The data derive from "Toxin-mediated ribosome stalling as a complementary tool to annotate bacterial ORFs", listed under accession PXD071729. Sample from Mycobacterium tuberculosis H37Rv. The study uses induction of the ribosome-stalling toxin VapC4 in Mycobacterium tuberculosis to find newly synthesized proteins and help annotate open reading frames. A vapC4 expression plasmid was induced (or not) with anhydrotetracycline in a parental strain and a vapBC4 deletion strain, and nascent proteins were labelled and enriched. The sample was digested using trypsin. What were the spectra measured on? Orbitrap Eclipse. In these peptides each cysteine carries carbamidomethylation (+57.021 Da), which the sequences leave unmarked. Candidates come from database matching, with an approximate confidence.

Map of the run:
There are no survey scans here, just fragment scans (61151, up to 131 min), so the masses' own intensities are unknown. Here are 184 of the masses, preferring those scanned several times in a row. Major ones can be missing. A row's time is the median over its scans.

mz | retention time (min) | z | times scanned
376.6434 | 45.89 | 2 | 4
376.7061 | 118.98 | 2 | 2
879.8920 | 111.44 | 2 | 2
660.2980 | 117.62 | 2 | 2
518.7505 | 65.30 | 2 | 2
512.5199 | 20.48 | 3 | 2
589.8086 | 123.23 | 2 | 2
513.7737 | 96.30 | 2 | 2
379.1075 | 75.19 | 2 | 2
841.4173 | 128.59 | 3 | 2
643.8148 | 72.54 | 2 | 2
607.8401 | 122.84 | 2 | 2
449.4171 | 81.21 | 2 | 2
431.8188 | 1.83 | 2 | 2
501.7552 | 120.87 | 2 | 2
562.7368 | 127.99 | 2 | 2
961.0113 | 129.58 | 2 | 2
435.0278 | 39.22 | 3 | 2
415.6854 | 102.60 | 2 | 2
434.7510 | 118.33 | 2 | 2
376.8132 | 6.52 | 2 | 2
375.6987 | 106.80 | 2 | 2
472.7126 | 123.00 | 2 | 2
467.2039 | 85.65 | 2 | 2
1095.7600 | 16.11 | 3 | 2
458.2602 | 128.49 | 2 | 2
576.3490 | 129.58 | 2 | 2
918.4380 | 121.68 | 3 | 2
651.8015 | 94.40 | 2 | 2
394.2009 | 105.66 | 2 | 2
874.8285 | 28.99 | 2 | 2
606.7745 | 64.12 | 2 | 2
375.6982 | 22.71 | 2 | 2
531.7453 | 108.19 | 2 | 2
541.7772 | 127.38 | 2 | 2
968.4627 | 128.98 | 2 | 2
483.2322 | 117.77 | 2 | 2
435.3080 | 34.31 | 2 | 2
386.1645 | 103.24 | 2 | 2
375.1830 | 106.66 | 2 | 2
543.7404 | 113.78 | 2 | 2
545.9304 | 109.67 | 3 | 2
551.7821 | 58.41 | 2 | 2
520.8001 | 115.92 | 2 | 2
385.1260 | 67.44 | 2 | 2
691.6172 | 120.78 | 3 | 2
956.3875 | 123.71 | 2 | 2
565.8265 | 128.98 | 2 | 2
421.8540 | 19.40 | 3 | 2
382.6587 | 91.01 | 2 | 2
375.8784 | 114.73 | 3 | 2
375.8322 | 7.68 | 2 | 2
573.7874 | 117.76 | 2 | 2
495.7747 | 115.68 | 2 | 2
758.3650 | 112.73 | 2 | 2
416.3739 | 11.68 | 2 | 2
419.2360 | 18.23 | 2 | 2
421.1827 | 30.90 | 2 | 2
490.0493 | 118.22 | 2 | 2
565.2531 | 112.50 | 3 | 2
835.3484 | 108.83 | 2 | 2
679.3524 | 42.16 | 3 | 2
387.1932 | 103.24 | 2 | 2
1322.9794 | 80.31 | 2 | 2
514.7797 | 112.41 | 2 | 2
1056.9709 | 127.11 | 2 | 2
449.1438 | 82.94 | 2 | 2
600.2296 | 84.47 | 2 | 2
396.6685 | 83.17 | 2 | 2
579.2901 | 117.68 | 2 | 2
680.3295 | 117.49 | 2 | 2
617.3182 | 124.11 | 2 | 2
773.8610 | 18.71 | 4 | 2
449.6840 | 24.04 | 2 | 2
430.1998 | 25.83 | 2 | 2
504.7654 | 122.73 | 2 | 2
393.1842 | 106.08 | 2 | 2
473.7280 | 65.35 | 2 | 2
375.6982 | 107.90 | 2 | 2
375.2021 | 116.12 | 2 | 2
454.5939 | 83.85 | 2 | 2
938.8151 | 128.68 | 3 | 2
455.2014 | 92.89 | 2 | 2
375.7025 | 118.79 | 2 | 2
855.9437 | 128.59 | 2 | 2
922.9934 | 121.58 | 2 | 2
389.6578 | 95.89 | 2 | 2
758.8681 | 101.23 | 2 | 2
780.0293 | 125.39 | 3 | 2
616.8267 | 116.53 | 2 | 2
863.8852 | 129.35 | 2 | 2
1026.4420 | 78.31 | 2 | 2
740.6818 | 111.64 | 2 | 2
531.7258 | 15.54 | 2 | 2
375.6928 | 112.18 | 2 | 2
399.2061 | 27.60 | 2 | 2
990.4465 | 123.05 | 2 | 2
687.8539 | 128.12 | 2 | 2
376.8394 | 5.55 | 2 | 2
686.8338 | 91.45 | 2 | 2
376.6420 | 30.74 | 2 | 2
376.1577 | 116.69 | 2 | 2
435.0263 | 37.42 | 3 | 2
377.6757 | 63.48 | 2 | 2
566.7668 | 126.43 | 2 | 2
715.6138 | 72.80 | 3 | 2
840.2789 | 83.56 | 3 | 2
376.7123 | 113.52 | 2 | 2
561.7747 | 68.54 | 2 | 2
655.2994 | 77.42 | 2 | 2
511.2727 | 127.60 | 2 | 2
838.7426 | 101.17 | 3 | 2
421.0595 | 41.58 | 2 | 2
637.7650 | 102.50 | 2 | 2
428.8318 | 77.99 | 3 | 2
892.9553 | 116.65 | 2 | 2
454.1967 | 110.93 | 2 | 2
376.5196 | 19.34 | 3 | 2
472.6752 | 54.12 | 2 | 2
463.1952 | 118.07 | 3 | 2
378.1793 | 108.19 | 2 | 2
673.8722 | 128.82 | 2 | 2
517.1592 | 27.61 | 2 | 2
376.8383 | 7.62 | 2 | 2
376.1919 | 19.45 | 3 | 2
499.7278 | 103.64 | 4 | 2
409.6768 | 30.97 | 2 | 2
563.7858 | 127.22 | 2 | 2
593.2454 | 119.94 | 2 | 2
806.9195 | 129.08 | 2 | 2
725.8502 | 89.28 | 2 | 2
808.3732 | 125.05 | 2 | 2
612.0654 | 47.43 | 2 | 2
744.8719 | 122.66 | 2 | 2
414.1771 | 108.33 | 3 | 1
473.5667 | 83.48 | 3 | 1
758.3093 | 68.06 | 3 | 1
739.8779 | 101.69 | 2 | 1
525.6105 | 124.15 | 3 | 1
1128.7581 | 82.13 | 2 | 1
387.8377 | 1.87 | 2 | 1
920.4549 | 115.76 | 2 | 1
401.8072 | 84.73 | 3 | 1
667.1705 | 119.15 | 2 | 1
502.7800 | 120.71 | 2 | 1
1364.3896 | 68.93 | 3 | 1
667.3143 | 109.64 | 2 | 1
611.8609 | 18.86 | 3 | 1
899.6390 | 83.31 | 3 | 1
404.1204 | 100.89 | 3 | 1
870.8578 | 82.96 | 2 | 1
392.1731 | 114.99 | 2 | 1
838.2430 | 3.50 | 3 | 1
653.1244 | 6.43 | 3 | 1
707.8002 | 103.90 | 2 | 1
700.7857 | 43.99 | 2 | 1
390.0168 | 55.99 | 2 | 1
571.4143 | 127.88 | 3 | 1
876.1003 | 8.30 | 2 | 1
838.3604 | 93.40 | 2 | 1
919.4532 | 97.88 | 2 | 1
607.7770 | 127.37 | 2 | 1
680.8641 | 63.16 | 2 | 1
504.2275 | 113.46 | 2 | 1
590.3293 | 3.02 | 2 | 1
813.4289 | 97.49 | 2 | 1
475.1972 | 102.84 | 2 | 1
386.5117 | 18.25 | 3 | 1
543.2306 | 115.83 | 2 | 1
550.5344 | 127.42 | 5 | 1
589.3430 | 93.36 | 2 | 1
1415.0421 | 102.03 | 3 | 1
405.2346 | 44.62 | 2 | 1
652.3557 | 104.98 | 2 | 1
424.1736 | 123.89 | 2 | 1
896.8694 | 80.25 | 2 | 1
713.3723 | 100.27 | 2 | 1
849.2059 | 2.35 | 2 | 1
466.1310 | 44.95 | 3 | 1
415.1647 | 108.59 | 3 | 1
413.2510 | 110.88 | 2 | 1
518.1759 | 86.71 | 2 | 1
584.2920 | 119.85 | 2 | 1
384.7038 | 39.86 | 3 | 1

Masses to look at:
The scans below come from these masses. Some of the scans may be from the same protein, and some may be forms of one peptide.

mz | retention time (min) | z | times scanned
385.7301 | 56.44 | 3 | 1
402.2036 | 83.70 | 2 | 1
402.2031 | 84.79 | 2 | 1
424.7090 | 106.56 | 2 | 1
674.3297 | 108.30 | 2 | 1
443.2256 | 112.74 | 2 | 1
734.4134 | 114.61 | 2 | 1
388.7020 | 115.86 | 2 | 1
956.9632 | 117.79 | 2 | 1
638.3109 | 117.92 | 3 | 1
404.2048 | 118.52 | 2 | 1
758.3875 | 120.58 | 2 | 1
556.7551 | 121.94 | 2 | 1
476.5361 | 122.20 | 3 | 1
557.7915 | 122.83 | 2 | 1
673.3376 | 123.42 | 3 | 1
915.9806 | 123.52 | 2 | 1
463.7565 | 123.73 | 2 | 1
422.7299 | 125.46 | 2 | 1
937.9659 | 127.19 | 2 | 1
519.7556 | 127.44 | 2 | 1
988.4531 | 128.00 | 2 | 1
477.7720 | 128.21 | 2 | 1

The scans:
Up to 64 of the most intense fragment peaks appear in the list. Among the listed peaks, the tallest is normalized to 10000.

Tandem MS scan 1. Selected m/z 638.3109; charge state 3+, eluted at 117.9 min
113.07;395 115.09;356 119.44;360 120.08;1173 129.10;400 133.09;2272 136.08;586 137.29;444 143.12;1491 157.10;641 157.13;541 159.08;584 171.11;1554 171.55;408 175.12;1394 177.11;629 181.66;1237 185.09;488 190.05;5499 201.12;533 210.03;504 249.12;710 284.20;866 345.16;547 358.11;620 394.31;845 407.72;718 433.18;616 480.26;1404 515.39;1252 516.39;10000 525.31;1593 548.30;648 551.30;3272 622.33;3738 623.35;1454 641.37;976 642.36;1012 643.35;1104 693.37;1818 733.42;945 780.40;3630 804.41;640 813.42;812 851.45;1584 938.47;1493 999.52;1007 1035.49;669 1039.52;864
Fragment assignments: y1 (175.12) | y4 (480.26) | y5 (551.30) | y6 (622.33) | y7 (693.37) | y8 (780.40) | y9 (851.45) | y10 (938.47) | y11 (1039.52) | b2 (171.11) | b3 (284.20) | a2 (143.12) | int. LCA (345.16) | imm Y (136.08)
Possible sequences: {"AVLCASTGNTSASAAAYAAR": "very high"}
Protein: Threonine synthase (thrC, P9WG59)

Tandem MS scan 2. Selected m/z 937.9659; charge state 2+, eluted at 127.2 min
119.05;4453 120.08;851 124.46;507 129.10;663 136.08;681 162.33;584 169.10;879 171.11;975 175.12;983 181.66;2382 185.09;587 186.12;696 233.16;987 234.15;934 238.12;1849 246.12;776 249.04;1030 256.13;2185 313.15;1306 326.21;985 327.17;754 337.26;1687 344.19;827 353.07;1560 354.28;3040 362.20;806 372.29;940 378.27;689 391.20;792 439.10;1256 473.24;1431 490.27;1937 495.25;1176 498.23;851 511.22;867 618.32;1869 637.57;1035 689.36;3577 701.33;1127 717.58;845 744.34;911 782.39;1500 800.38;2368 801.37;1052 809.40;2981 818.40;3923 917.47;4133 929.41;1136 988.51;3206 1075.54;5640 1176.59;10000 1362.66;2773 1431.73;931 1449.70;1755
Fragment assignments: y2 (234.15) | y3 (362.20) | y4 (490.27) | y5 (618.32) | y6 (689.36) | y7 (818.40) | y8 (917.47) | y9 (988.51) | y10 (1075.54) | y11 (1176.59) | y12 (1362.66) | y13 (1449.70) | y15++ (809.40) | b2 (171.11) | y1-H2O (129.10) | y3-H2O (344.19) | y4-NH3 (473.24) | y7-NH3 (801.37) | b6-H2O (495.25) | int. PA (169.10) | int. SP (185.09) | int. SPA-H2O (238.12) | int. SPA (256.13) | int. GSPA (313.15)
Possible sequences: {"IGSPASWTSAVEAQQQSK": "very high"}
Protein: Threonine synthase (thrC, P9WG59)

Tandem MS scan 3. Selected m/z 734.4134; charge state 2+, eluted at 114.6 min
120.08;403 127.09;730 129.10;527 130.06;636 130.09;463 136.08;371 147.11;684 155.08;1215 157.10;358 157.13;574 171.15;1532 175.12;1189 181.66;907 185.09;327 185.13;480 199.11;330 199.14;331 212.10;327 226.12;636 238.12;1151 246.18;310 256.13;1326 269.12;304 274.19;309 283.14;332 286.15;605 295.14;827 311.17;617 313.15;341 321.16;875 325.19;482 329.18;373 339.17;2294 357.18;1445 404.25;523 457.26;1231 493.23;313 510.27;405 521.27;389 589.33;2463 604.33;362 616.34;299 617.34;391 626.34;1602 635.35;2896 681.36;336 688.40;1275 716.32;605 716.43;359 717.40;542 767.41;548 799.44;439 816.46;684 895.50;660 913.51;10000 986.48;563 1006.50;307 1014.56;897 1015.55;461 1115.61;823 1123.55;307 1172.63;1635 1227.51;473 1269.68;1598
Fragment assignments: y1 (147.11) | y2 (246.18) | y4 (404.25) | y6 (589.33) | y7 (688.40) | y8 (816.46) | y9 (913.51) | y9++ (457.26) | y10 (1014.56) | y11 (1115.61) | y12 (1172.63) | y13 (1269.68) | y13++ (635.35) | b2 (199.14) | y1-H2O (129.10) | y1-NH3 (130.09) | y8-NH3 (799.44) | y9-H2O (895.50) | y13-H2O++ (626.34) | a2 (171.15) | int. PG-CO (127.09) | int. PG (155.08) | int. VG (157.10) | int. TP (199.11) | int. PQ (226.12) | int. PGT-H2O (238.12) | int. PGT (256.13) | int. PQV (325.19) | int. PGTT (357.18) | int. PQVGQ (510.27)
Possible sequences: {"VVPGTTPQVGQGTVK": "very high"}
Protein: Conserved protein (Rv3207c, O05859)

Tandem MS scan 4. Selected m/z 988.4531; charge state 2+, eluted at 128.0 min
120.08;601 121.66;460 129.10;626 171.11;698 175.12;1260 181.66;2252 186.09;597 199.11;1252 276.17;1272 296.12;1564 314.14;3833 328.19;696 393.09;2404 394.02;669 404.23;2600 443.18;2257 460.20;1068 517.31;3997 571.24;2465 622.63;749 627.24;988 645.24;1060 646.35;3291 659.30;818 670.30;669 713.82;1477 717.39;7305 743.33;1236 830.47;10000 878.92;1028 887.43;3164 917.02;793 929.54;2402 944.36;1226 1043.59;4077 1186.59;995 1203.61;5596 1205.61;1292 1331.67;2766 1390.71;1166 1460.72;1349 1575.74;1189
Fragment assignments: y1 (175.12) | y2 (276.17) | y3 (404.23) | y4 (517.31) | y5 (646.35) | y6 (717.39) | y7 (830.47) | y8 (929.54) | y9 (1043.59) | y10 (1203.61) | y11 (1331.67) | y12 (1460.72) | y13 (1575.74) | y15++ (887.43) | b6 (645.24) | y10-NH3 (1186.59) | y15-NH3++ (878.92) | int. PT-CO (171.11) | int. PT (199.11) | int. DPT-H2O (296.12) | int. DPT (314.14) | int. PTDE (443.18) | int. PTDEQ (571.24)
Possible sequences: {"SDPTDEQCNVLAELQTR": "very high"}
Protein: Phenolphthiocerol/phthiocerol polyketide synthase subunit D (ppsD, P9WQE3)

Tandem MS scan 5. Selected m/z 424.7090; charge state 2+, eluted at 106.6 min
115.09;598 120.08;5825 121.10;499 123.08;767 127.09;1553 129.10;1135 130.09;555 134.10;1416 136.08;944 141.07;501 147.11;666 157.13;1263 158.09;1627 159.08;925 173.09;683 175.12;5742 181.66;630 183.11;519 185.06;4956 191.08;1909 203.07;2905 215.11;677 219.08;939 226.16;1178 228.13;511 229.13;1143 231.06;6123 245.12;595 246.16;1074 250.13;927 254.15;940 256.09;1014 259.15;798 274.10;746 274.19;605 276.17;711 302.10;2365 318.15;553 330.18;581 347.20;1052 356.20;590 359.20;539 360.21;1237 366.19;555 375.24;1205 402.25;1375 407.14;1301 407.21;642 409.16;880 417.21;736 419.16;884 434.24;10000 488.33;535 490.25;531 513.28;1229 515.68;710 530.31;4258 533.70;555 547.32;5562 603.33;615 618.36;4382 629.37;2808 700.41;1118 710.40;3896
Fragment assignments: y1 (175.12) | y2 (246.16) | y3 (347.20) | y4 (434.24) | y5 (547.32) | y6 (618.36) | b2 (231.06) | b3 (302.10) | y1-NH3 (158.09) | y2-NH3 (229.13) | y3-NH3 (330.18) | y4-NH3 (417.21) | a2 (203.07) | a3 (274.10) | int. TA (173.09)
Possible sequences: {"DDALSTAR": "very high"}
Protein: Phosphomethylpyrimidine synthase (thiC, P9WG79)

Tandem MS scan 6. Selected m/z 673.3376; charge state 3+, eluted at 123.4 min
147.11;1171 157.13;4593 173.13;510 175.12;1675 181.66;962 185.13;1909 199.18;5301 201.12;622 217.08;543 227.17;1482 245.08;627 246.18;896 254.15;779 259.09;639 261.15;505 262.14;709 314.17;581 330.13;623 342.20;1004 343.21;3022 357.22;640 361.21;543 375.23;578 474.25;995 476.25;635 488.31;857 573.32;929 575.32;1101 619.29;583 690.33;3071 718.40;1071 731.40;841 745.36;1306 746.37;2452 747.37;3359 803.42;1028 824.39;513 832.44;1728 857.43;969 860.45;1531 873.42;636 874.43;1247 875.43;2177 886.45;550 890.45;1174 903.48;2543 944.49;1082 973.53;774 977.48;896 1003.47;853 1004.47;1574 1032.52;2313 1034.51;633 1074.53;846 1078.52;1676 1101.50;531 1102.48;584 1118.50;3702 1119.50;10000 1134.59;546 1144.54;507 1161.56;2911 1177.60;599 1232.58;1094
Fragment assignments: y1 (147.11) | y2 (262.14) | y3 (361.21) | y5 (619.29) | y6 (690.33) | y7 (803.42) | y8 (890.45) | y9 (977.48) | y10 (1078.52) | y11 (1177.60) | y8-NH3 (873.42) | y15-NH3++ (745.36) | b9-NH3 (824.39)
Possible sequences: {"VNANIGNSAVTSSIAEEVDK": "very high"}
Protein: Phosphomethylpyrimidine synthase (thiC, P9WG79)
Looks chimeric with: IIDEQGDVMPAR/2 at m/z 672.33, with y1 (175.12) | b2 (227.17) | b3 (342.20) | y3 (343.21) | y4 (474.25) | y5 (573.32)

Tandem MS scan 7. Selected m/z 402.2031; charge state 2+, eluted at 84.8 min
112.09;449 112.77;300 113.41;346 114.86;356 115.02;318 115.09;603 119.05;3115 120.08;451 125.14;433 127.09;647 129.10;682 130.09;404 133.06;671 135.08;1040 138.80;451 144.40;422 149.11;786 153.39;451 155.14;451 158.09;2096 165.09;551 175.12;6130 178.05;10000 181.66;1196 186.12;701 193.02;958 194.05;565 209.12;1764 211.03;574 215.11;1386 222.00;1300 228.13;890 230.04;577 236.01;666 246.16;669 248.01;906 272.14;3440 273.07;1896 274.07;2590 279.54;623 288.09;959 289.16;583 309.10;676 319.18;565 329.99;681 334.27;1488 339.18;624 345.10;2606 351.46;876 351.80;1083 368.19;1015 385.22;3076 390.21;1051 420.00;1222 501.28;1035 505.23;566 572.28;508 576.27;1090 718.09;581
Fragment assignments: y1 (175.12) | y4 (505.23) | y5 (576.27) | b2 (228.13) | y1-NH3 (158.09) | y2-H2O (272.14) | imm R-NH3 (112.09)
Possible sequences: {"QVANTDR": "very low", "VQADAGSR": "very low"}
Another sequence also explains some of the peaks.

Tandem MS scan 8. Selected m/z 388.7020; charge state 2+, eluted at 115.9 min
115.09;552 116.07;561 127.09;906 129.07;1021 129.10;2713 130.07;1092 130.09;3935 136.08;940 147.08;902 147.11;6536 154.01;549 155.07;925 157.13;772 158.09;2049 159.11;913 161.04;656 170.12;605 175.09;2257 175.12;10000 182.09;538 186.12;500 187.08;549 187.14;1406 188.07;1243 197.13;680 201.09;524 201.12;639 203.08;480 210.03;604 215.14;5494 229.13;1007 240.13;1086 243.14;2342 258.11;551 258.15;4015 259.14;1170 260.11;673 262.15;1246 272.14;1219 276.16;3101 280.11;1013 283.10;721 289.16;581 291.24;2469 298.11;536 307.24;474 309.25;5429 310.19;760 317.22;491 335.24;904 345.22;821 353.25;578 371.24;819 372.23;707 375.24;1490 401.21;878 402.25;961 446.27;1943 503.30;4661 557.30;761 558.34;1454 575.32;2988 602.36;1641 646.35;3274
Fragment assignments: y1 (175.12) | y3 (345.22) | y4 (446.27) | y5 (575.32) | y6 (646.35) | b2 (201.09) | y1-NH3 (158.09) | y5-H2O (557.30)
Possible sequences: {"EAETGIR selected as M+1": "high"}

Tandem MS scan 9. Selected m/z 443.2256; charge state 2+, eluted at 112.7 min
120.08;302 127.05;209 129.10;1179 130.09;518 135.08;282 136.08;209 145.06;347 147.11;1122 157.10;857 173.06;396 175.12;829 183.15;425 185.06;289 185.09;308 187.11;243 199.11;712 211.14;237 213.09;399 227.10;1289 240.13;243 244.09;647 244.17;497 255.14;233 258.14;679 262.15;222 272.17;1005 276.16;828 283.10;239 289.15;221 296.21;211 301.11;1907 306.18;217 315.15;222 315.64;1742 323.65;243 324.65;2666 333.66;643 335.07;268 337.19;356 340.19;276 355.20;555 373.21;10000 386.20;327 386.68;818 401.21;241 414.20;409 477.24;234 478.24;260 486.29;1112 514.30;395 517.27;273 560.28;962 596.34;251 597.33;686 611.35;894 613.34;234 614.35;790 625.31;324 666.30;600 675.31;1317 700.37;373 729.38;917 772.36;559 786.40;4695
Fragment assignments: y1 (175.12) | y5 (560.28) | y6 (675.31) | y7 (772.36) | y7++ (386.68) | b2 (211.14) | a2 (183.15)
Possible sequences: {"LPDGQAER": "high"}
Protein: Putative fatty-acid--CoA ligase fadD25 (fadD25, P9WQ45)
Looks chimeric with: VGDQLPEK/2 at m/z 443.24, with y1 (147.11) | b2 (157.10) | y2 (276.16) | y3 (373.21) | y4 (486.29) | y5 (614.35) | y6 (729.38) | y7 (786.40)

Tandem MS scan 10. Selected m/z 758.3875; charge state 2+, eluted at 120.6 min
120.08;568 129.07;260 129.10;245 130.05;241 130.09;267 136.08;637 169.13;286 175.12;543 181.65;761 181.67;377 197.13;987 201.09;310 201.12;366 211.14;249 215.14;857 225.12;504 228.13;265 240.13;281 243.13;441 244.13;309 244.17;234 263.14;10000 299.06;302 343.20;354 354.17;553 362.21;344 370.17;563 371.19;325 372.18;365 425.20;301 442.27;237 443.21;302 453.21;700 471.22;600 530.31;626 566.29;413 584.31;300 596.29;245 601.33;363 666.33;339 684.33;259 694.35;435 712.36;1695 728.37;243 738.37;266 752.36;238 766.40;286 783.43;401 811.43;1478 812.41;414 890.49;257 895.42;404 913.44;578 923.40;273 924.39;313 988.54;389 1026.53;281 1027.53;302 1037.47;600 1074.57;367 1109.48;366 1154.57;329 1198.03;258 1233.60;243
Fragment assignments: y2 (263.14) | y3 (362.21) | b2 (243.13) | b3 (372.18) | b4 (443.21) | b12 (1154.57) | b2-H2O (225.12) | b3-H2O (354.17) | b4-H2O (425.20) | b10-H2O (895.42) | a2 (215.14) | int. GA (129.07) | int. VP-CO (169.13) | int. VP (197.13) | int. EA (201.09) | int. QV (228.13) | int. TLQ (343.20) | int. PGSGA (370.17) | int. PGSGAT (471.22) | imm F (120.08)
Possible sequences: {"EIEAPGSGATLQVPF": "very high"}
Protein: Phosphomethylpyrimidine synthase (thiC, P9WG79)

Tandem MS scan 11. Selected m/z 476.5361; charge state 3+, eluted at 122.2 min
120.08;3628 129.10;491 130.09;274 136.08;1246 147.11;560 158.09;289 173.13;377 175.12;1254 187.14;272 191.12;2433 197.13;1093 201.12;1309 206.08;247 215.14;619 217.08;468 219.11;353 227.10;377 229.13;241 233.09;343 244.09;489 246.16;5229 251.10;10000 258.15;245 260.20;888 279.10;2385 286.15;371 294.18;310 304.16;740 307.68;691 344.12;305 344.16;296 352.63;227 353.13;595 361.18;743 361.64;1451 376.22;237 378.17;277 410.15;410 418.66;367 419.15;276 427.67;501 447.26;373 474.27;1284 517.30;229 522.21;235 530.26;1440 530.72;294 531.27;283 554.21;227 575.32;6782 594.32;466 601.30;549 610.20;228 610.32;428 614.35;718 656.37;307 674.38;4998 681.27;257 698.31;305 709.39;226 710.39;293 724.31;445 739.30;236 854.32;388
Fragment assignments: -
Possible sequences: unassigned

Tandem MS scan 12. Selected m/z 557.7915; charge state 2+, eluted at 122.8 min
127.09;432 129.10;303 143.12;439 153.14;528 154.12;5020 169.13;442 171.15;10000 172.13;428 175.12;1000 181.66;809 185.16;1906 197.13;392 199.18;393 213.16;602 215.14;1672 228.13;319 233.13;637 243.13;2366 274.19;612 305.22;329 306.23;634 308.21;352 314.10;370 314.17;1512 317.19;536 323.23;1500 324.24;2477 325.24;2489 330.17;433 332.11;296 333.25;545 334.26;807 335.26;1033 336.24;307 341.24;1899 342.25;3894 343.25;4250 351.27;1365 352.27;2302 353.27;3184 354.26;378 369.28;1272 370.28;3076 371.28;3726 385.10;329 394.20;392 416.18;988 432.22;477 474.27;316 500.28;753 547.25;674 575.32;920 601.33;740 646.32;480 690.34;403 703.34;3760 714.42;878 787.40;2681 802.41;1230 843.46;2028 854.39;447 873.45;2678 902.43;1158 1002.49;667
Fragment assignments: y1 (175.12) | y4 (474.27) | y5 (575.32) | y6 (690.34) | y7 (787.40) | y7++ (394.20) | y8 (902.43) | b2 (213.16) | a2 (185.16)
Possible sequences: {"IVDPDTGIER": "high"}
Protein: Putative fatty-acid--CoA ligase fadD25 (fadD25, P9WQ45)

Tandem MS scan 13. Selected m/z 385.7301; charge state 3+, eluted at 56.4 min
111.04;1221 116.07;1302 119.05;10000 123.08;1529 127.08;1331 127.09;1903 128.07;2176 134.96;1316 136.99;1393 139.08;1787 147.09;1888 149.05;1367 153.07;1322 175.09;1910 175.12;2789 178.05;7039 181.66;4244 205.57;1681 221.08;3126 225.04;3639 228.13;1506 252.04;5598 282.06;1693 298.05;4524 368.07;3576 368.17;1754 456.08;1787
Fragment assignments: -
Possible sequences: unassigned

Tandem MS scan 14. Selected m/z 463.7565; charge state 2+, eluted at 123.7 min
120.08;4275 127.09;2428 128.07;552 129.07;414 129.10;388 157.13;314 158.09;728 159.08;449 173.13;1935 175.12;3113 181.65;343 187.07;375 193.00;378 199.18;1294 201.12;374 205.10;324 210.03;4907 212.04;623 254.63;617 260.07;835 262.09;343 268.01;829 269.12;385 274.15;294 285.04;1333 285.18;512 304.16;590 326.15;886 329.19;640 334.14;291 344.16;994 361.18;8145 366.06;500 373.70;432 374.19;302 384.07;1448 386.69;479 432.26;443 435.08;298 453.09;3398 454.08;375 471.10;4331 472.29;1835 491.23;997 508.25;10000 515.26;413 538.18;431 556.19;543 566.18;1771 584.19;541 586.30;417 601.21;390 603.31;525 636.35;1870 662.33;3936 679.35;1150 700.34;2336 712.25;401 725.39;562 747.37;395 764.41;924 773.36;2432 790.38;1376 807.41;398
Fragment assignments: y1 (175.12) | y5 (515.26) | y6 (586.30) | y7 (700.34) | y1-NH3 (158.09) | a2 (199.18)
Possible sequences: {"LINAGEGPR": "high"}
Protein: Conserved protein (Rv0530, O06396)

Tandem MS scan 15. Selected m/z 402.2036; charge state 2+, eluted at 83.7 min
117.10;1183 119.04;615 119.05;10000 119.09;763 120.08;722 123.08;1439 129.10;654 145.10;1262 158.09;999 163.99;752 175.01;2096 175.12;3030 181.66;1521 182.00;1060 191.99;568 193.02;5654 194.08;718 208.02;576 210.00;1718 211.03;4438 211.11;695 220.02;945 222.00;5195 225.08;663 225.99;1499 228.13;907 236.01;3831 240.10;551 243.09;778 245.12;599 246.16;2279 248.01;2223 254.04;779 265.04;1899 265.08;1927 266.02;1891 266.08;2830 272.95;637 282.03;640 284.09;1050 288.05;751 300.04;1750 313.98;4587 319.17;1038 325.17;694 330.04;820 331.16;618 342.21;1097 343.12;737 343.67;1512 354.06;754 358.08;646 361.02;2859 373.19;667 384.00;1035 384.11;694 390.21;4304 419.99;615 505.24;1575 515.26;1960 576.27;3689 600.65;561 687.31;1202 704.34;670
Fragment assignments: y1 (175.12) | y3 (319.17) | y4 (390.21) | y5 (505.24) | y6 (576.27) | y7 (704.34) | b2 (228.13) | y1-NH3 (158.09) | y2-NH3 (245.12) | y4-NH3 (373.19) | y7-NH3 (687.31) | y7-H2O++ (343.67) | b2-NH3 (211.11)
Possible sequences: {"VQADAGSR": "very high"}
Protein: Putative acetolactate synthase small subunit (ilvH, P9WKJ3)

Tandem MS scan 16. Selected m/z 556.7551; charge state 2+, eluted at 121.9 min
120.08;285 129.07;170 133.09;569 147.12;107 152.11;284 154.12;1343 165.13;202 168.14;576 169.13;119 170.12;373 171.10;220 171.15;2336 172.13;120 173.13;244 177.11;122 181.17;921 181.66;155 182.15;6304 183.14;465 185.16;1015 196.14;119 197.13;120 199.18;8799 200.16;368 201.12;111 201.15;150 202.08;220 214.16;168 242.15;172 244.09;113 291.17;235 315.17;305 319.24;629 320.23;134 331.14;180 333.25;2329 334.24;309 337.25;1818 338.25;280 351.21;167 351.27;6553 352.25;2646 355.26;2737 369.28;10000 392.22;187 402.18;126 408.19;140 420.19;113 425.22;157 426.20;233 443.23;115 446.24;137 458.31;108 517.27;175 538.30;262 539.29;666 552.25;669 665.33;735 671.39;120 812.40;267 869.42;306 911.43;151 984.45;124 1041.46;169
Fragment assignments: y1 (147.12) | y3 (291.17) | y4 (392.22) | y5 (552.25) | y6 (665.33) | y7 (812.40) | y8 (869.42) | y9 (984.45) | y10 (1041.46) | b2 (129.07) | b3 (244.09) | y8-H2O++ (426.20) | imm F (120.08)
Possible sequences: {"AGDGFICTSGK": "high"}
Protein: F420-dependent glucose-6-phosphate dehydrogenase (fgd1, P9WNE1)

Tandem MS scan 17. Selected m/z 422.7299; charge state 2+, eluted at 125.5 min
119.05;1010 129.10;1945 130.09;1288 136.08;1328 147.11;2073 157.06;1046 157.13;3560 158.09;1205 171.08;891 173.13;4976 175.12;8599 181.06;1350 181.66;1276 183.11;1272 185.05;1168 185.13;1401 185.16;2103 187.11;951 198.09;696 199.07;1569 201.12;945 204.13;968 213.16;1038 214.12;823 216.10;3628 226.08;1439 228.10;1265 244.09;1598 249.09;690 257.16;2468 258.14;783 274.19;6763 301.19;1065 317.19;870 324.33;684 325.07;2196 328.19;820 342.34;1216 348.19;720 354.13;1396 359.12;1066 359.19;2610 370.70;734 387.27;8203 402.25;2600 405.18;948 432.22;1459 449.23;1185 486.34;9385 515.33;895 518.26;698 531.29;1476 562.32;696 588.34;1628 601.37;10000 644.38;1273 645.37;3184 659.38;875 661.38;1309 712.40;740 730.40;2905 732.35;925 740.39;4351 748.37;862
Fragment assignments: y1 (175.12) | y2 (274.19) | y3 (387.27) | y4 (486.34) | y5 (601.37) | y5++ (301.19) | y6 (730.40) | b2 (244.09) | b3 (359.12) | y1-NH3 (158.09) | y2-NH3 (257.16) | y6-H2O (712.40) | b2-H2O (226.08) | a2 (216.10) | int. VI-CO (185.16) | int. VI (213.16) | int. DVI (328.19)
Possible sequences: {"NEDVIVR": "very high"}
Protein: Isocitrate dehydrogenase [NADP] 2 (icd-2, O53611)
Looks chimeric with: AIVITGSGK/2 at m/z 423.26, with y1 (147.11) | b2 (185.13) | y2 (204.13) | y4 (348.19) | y5 (449.23) | y6 (562.32) | y7 (661.38)

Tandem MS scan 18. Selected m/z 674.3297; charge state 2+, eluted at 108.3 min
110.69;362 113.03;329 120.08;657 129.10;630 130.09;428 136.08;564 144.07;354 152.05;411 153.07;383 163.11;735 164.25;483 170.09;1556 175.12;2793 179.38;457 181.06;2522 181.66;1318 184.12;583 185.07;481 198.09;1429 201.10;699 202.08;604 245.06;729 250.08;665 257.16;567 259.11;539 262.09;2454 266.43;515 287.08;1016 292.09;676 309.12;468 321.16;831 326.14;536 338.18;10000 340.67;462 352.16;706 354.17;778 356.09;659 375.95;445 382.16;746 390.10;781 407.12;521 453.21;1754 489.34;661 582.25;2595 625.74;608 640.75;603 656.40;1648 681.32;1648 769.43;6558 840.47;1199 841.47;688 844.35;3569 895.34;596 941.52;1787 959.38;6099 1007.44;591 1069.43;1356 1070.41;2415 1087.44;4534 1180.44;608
Fragment assignments: y1 (175.12) | y7 (769.43) | y8 (840.47) | y9 (941.52) | b2 (202.08) | b3 (259.11)
Possible sequences: {"SNGM[Oxidation]TAPNALAQR selected as M+1": "very high"}
Protein: Phenolphthiocerol/phthiocerol polyketide synthase subunit D (ppsD, P9WQE3)

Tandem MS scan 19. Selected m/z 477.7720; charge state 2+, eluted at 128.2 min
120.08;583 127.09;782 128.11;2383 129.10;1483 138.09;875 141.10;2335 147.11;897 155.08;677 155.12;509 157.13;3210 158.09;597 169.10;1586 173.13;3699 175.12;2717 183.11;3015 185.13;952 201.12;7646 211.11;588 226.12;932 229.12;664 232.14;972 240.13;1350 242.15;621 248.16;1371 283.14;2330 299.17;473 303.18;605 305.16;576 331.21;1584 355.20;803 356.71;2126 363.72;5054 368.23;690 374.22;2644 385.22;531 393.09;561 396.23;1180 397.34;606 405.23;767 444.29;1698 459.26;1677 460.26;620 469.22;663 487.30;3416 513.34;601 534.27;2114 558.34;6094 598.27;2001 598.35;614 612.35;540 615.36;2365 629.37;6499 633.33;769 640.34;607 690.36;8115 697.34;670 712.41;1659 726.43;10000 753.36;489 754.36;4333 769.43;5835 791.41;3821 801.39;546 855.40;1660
Fragment assignments: y1 (175.12) | y2 (232.14) | y3 (331.21) | y4 (444.29) | y5 (558.34) | y6 (629.37) | y7 (726.43) | y7++ (363.72) | b2 (229.12) | y1-NH3 (158.09) | y6-NH3 (612.35) | y7-NH3++ (355.20) | b2-H2O (211.11) | a2 (201.12) | int. PAN (283.14) | int. ANL (299.17) | int. PANL (396.23)
Possible sequences: {"EVPANLVGR": "very high"}
Protein: Probable serine protease HtrA1 (htrA1, O06291)
Looks chimeric with: ALGPQLAQR/2 at m/z 477.28, with b2 (185.13) | b3 (242.15) | y2 (303.18) | y3 (374.22) | y4 (487.30) | y5 (615.36) | y6 (712.41) | y7 (769.43)

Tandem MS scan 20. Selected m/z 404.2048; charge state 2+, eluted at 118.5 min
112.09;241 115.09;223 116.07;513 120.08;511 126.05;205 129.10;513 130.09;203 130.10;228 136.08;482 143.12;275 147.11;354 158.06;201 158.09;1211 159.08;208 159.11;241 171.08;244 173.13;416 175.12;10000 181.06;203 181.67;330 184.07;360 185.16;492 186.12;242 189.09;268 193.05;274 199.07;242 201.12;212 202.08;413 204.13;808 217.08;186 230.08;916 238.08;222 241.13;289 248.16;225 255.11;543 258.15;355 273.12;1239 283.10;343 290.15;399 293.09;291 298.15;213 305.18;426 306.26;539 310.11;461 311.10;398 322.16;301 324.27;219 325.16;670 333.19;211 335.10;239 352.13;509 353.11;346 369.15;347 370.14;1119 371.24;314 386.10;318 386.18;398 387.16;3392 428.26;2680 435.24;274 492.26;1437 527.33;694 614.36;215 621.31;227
Fragment assignments: y1 (175.12) | y2 (322.16) | y3 (435.24) | y4 (492.26) | b2 (217.08) | y1-NH3 (158.09) | y2-CH4SO (258.15) | y3-CH4SO (371.24) | y4-CH4SO (428.26) | y5-CH4SO (527.33) | y6-CH4SO (614.36) | b2-H2O (199.07) | a2 (189.09) | imm R-NH3 (112.09)
Possible sequences: {"ESVGLM[Oxidation]R": "very high"}
Protein: F420-dependent glucose-6-phosphate dehydrogenase (fgd1, P9WNE1)

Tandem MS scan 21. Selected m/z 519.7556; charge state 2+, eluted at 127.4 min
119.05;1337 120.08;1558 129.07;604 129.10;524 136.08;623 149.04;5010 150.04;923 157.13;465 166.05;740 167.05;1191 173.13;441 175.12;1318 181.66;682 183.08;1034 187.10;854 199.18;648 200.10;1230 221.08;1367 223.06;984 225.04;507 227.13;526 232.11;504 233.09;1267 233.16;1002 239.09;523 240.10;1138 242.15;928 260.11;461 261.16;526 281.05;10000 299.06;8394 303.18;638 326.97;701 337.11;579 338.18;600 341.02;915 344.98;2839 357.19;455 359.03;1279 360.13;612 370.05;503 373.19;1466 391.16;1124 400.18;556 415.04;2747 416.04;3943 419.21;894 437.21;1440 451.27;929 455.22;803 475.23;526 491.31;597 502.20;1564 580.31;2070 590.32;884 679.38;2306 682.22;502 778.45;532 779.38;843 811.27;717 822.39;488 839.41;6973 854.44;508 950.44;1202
Fragment assignments: y1 (175.12) | y2 (338.18) | y3 (451.27) | y4 (580.31) | y5 (679.38) | y6 (839.41) | b2 (200.10) | b3 (360.13) | y6-NH3 (822.39) | y7-NH3 (950.44) | y7-H2O++ (475.23) | b2-NH3 (183.08) | imm Y (136.08)
Possible sequences: {"AQCVELYR": "very high"}
Protein: Putative fatty-acid--CoA ligase fadD25 (fadD25, P9WQ45)

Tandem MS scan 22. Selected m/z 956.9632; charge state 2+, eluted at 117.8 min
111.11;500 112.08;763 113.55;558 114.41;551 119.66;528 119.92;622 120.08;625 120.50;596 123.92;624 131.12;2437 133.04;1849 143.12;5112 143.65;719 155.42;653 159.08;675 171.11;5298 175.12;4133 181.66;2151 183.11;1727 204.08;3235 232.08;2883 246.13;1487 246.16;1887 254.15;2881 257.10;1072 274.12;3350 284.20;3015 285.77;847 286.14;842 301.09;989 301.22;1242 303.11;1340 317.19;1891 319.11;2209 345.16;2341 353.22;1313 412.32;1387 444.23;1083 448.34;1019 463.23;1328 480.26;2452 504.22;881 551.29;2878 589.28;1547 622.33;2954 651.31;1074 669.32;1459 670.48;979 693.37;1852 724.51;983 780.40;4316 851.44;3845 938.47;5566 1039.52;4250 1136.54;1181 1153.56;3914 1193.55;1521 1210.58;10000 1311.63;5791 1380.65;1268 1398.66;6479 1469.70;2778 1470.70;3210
The same neutral mass as scan 1, in a different charge state and at about the same time. The peaks in common include scan 1's y4, y5, y6, y7, y8, y9, y10 and y11.
Fragment assignments: y1 (175.12) | y2 (246.16) | y3 (317.19) | y4 (480.26) | y5 (551.29) | y6 (622.33) | y7 (693.37) | y8 (780.40) | y9 (851.44) | y10 (938.47) | y11 (1039.52) | y12 (1153.56) | y13 (1210.58) | y14 (1311.63) | y15 (1398.66) | y16 (1469.70) | b2 (171.11) | b3 (284.20) | b4 (444.23) | y4-NH3 (463.23) | y12-NH3 (1136.54) | y13-NH3 (1193.55) | y15-H2O (1380.65) | a2 (143.12) | int. AS (159.08) | int. CA-CO (204.08) | int. CA (232.08) | int. LC-CO (246.13) | int. LC (274.12) | int. CAS-H2O (301.09) | int. CAS (319.11) | int. LCA (345.16) | imm C(cam) (133.04) | y16 iso1 (1470.70)
Possible sequences: {"AVLCASTGNTSASAAAYAAR": "very high"}
Protein: Threonine synthase (thrC, P9WG59)

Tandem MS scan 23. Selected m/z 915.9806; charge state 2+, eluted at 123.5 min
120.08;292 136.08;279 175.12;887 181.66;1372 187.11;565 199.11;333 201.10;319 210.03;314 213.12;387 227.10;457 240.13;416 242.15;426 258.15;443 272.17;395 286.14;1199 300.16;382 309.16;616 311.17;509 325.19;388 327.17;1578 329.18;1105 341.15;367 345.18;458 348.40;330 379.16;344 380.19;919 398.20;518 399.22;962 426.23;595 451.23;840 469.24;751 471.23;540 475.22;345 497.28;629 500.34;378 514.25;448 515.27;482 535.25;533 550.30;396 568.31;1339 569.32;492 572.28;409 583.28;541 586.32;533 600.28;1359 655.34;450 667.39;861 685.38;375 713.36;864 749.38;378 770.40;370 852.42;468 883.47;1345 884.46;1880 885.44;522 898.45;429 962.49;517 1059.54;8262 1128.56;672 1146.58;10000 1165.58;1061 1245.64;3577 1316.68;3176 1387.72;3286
Fragment assignments: y1 (175.12) | y7 (749.38) | y10 (962.49) | y11 (1059.54) | y12 (1146.58) | y13 (1245.64) | y14 (1316.68) | y15 (1387.72) | b3 (258.15) | b4 (345.18) | b7 (586.32) | y12-H2O (1128.56) | b3-H2O (240.13) | b4-H2O (327.17) | b5-H2O (426.23) | b6-H2O (497.28) | b7-H2O (568.31) | int. VS (187.11) | int. VAA (242.15) | int. SVAA (329.18)
Possible sequences: {"TGVSVAAVSPGGVTLSSGER": "very high"}
Protein: NADH dehydrogenase-like protein Rv1812c (Rv1812c, P9WJJ1) (or a close relative)

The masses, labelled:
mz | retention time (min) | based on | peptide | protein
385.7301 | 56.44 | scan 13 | no label | -
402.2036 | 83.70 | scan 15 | VQADAGSR | ilvH
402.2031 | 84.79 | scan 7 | QVANTDR (only a guess) | -
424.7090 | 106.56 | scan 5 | DDALSTAR | thiC
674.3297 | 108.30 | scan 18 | SNGM[Oxidation]TAPNALAQR selected as M+1 | ppsD
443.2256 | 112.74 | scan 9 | LPDGQAER | fadD25
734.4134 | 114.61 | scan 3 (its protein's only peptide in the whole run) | VVPGTTPQVGQGTVK | Conserved protein (O05859) (rests on one peptide)
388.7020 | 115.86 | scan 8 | EAETGIR selected as M+1 | -
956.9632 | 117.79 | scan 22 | AVLCASTGNTSASAAAYAAR | thrC
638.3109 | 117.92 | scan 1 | AVLCASTGNTSASAAAYAAR | thrC
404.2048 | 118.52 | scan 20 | ESVGLM[Oxidation]R | fgd1
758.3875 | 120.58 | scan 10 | EIEAPGSGATLQVPF | thiC
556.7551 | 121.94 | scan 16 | AGDGFICTSGK | fgd1
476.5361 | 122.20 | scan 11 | no label | -
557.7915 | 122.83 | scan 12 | IVDPDTGIER | fadD25
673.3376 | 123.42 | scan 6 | VNANIGNSAVTSSIAEEVDK | thiC
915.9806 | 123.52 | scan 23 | TGVSVAAVSPGGVTLSSGER | Rv1812c (or a close relative)
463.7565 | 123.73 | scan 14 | LINAGEGPR | Conserved protein (O06396)
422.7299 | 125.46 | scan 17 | NEDVIVR | icd-2
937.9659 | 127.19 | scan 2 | IGSPASWTSAVEAQQQSK | thrC
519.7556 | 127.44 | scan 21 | AQCVELYR | fadD25
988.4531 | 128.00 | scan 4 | SDPTDEQCNVLAELQTR | ppsD
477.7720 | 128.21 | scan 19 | EVPANLVGR | htrA1

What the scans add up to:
- Scans 1, 2 and 22: 2 peptides of Threonine synthase (thrC, P9WG59). These scans cover residues 87-106 and 252-269 of its 360 residues.
- Scans 4 and 18: 2 peptides of Phenolphthiocerol/phthiocerol polyketide synthase subunit D (ppsD, P9WQE3). These scans cover residues 307-319 and 1472-1488 of its 1827 residues.
- Scans 5, 6 and 10: 3 peptides of Phosphomethylpyrimidine synthase (thiC, P9WG79). These scans cover residues 23-37, 143-162 and 444-451 of its 547 residues.
- Scans 9, 12 and 21: 3 peptides of Putative fatty-acid--CoA ligase fadD25 (fadD25, P9WQ45). These scans cover residues 361-368, 390-399 and 567-574 of its 583 residues.
- Scans 16 and 20: 2 peptides of F420-dependent glucose-6-phosphate dehydrogenase (fgd1, P9WNE1). These scans cover residues 134-140 and 188-198 of its 336 residues.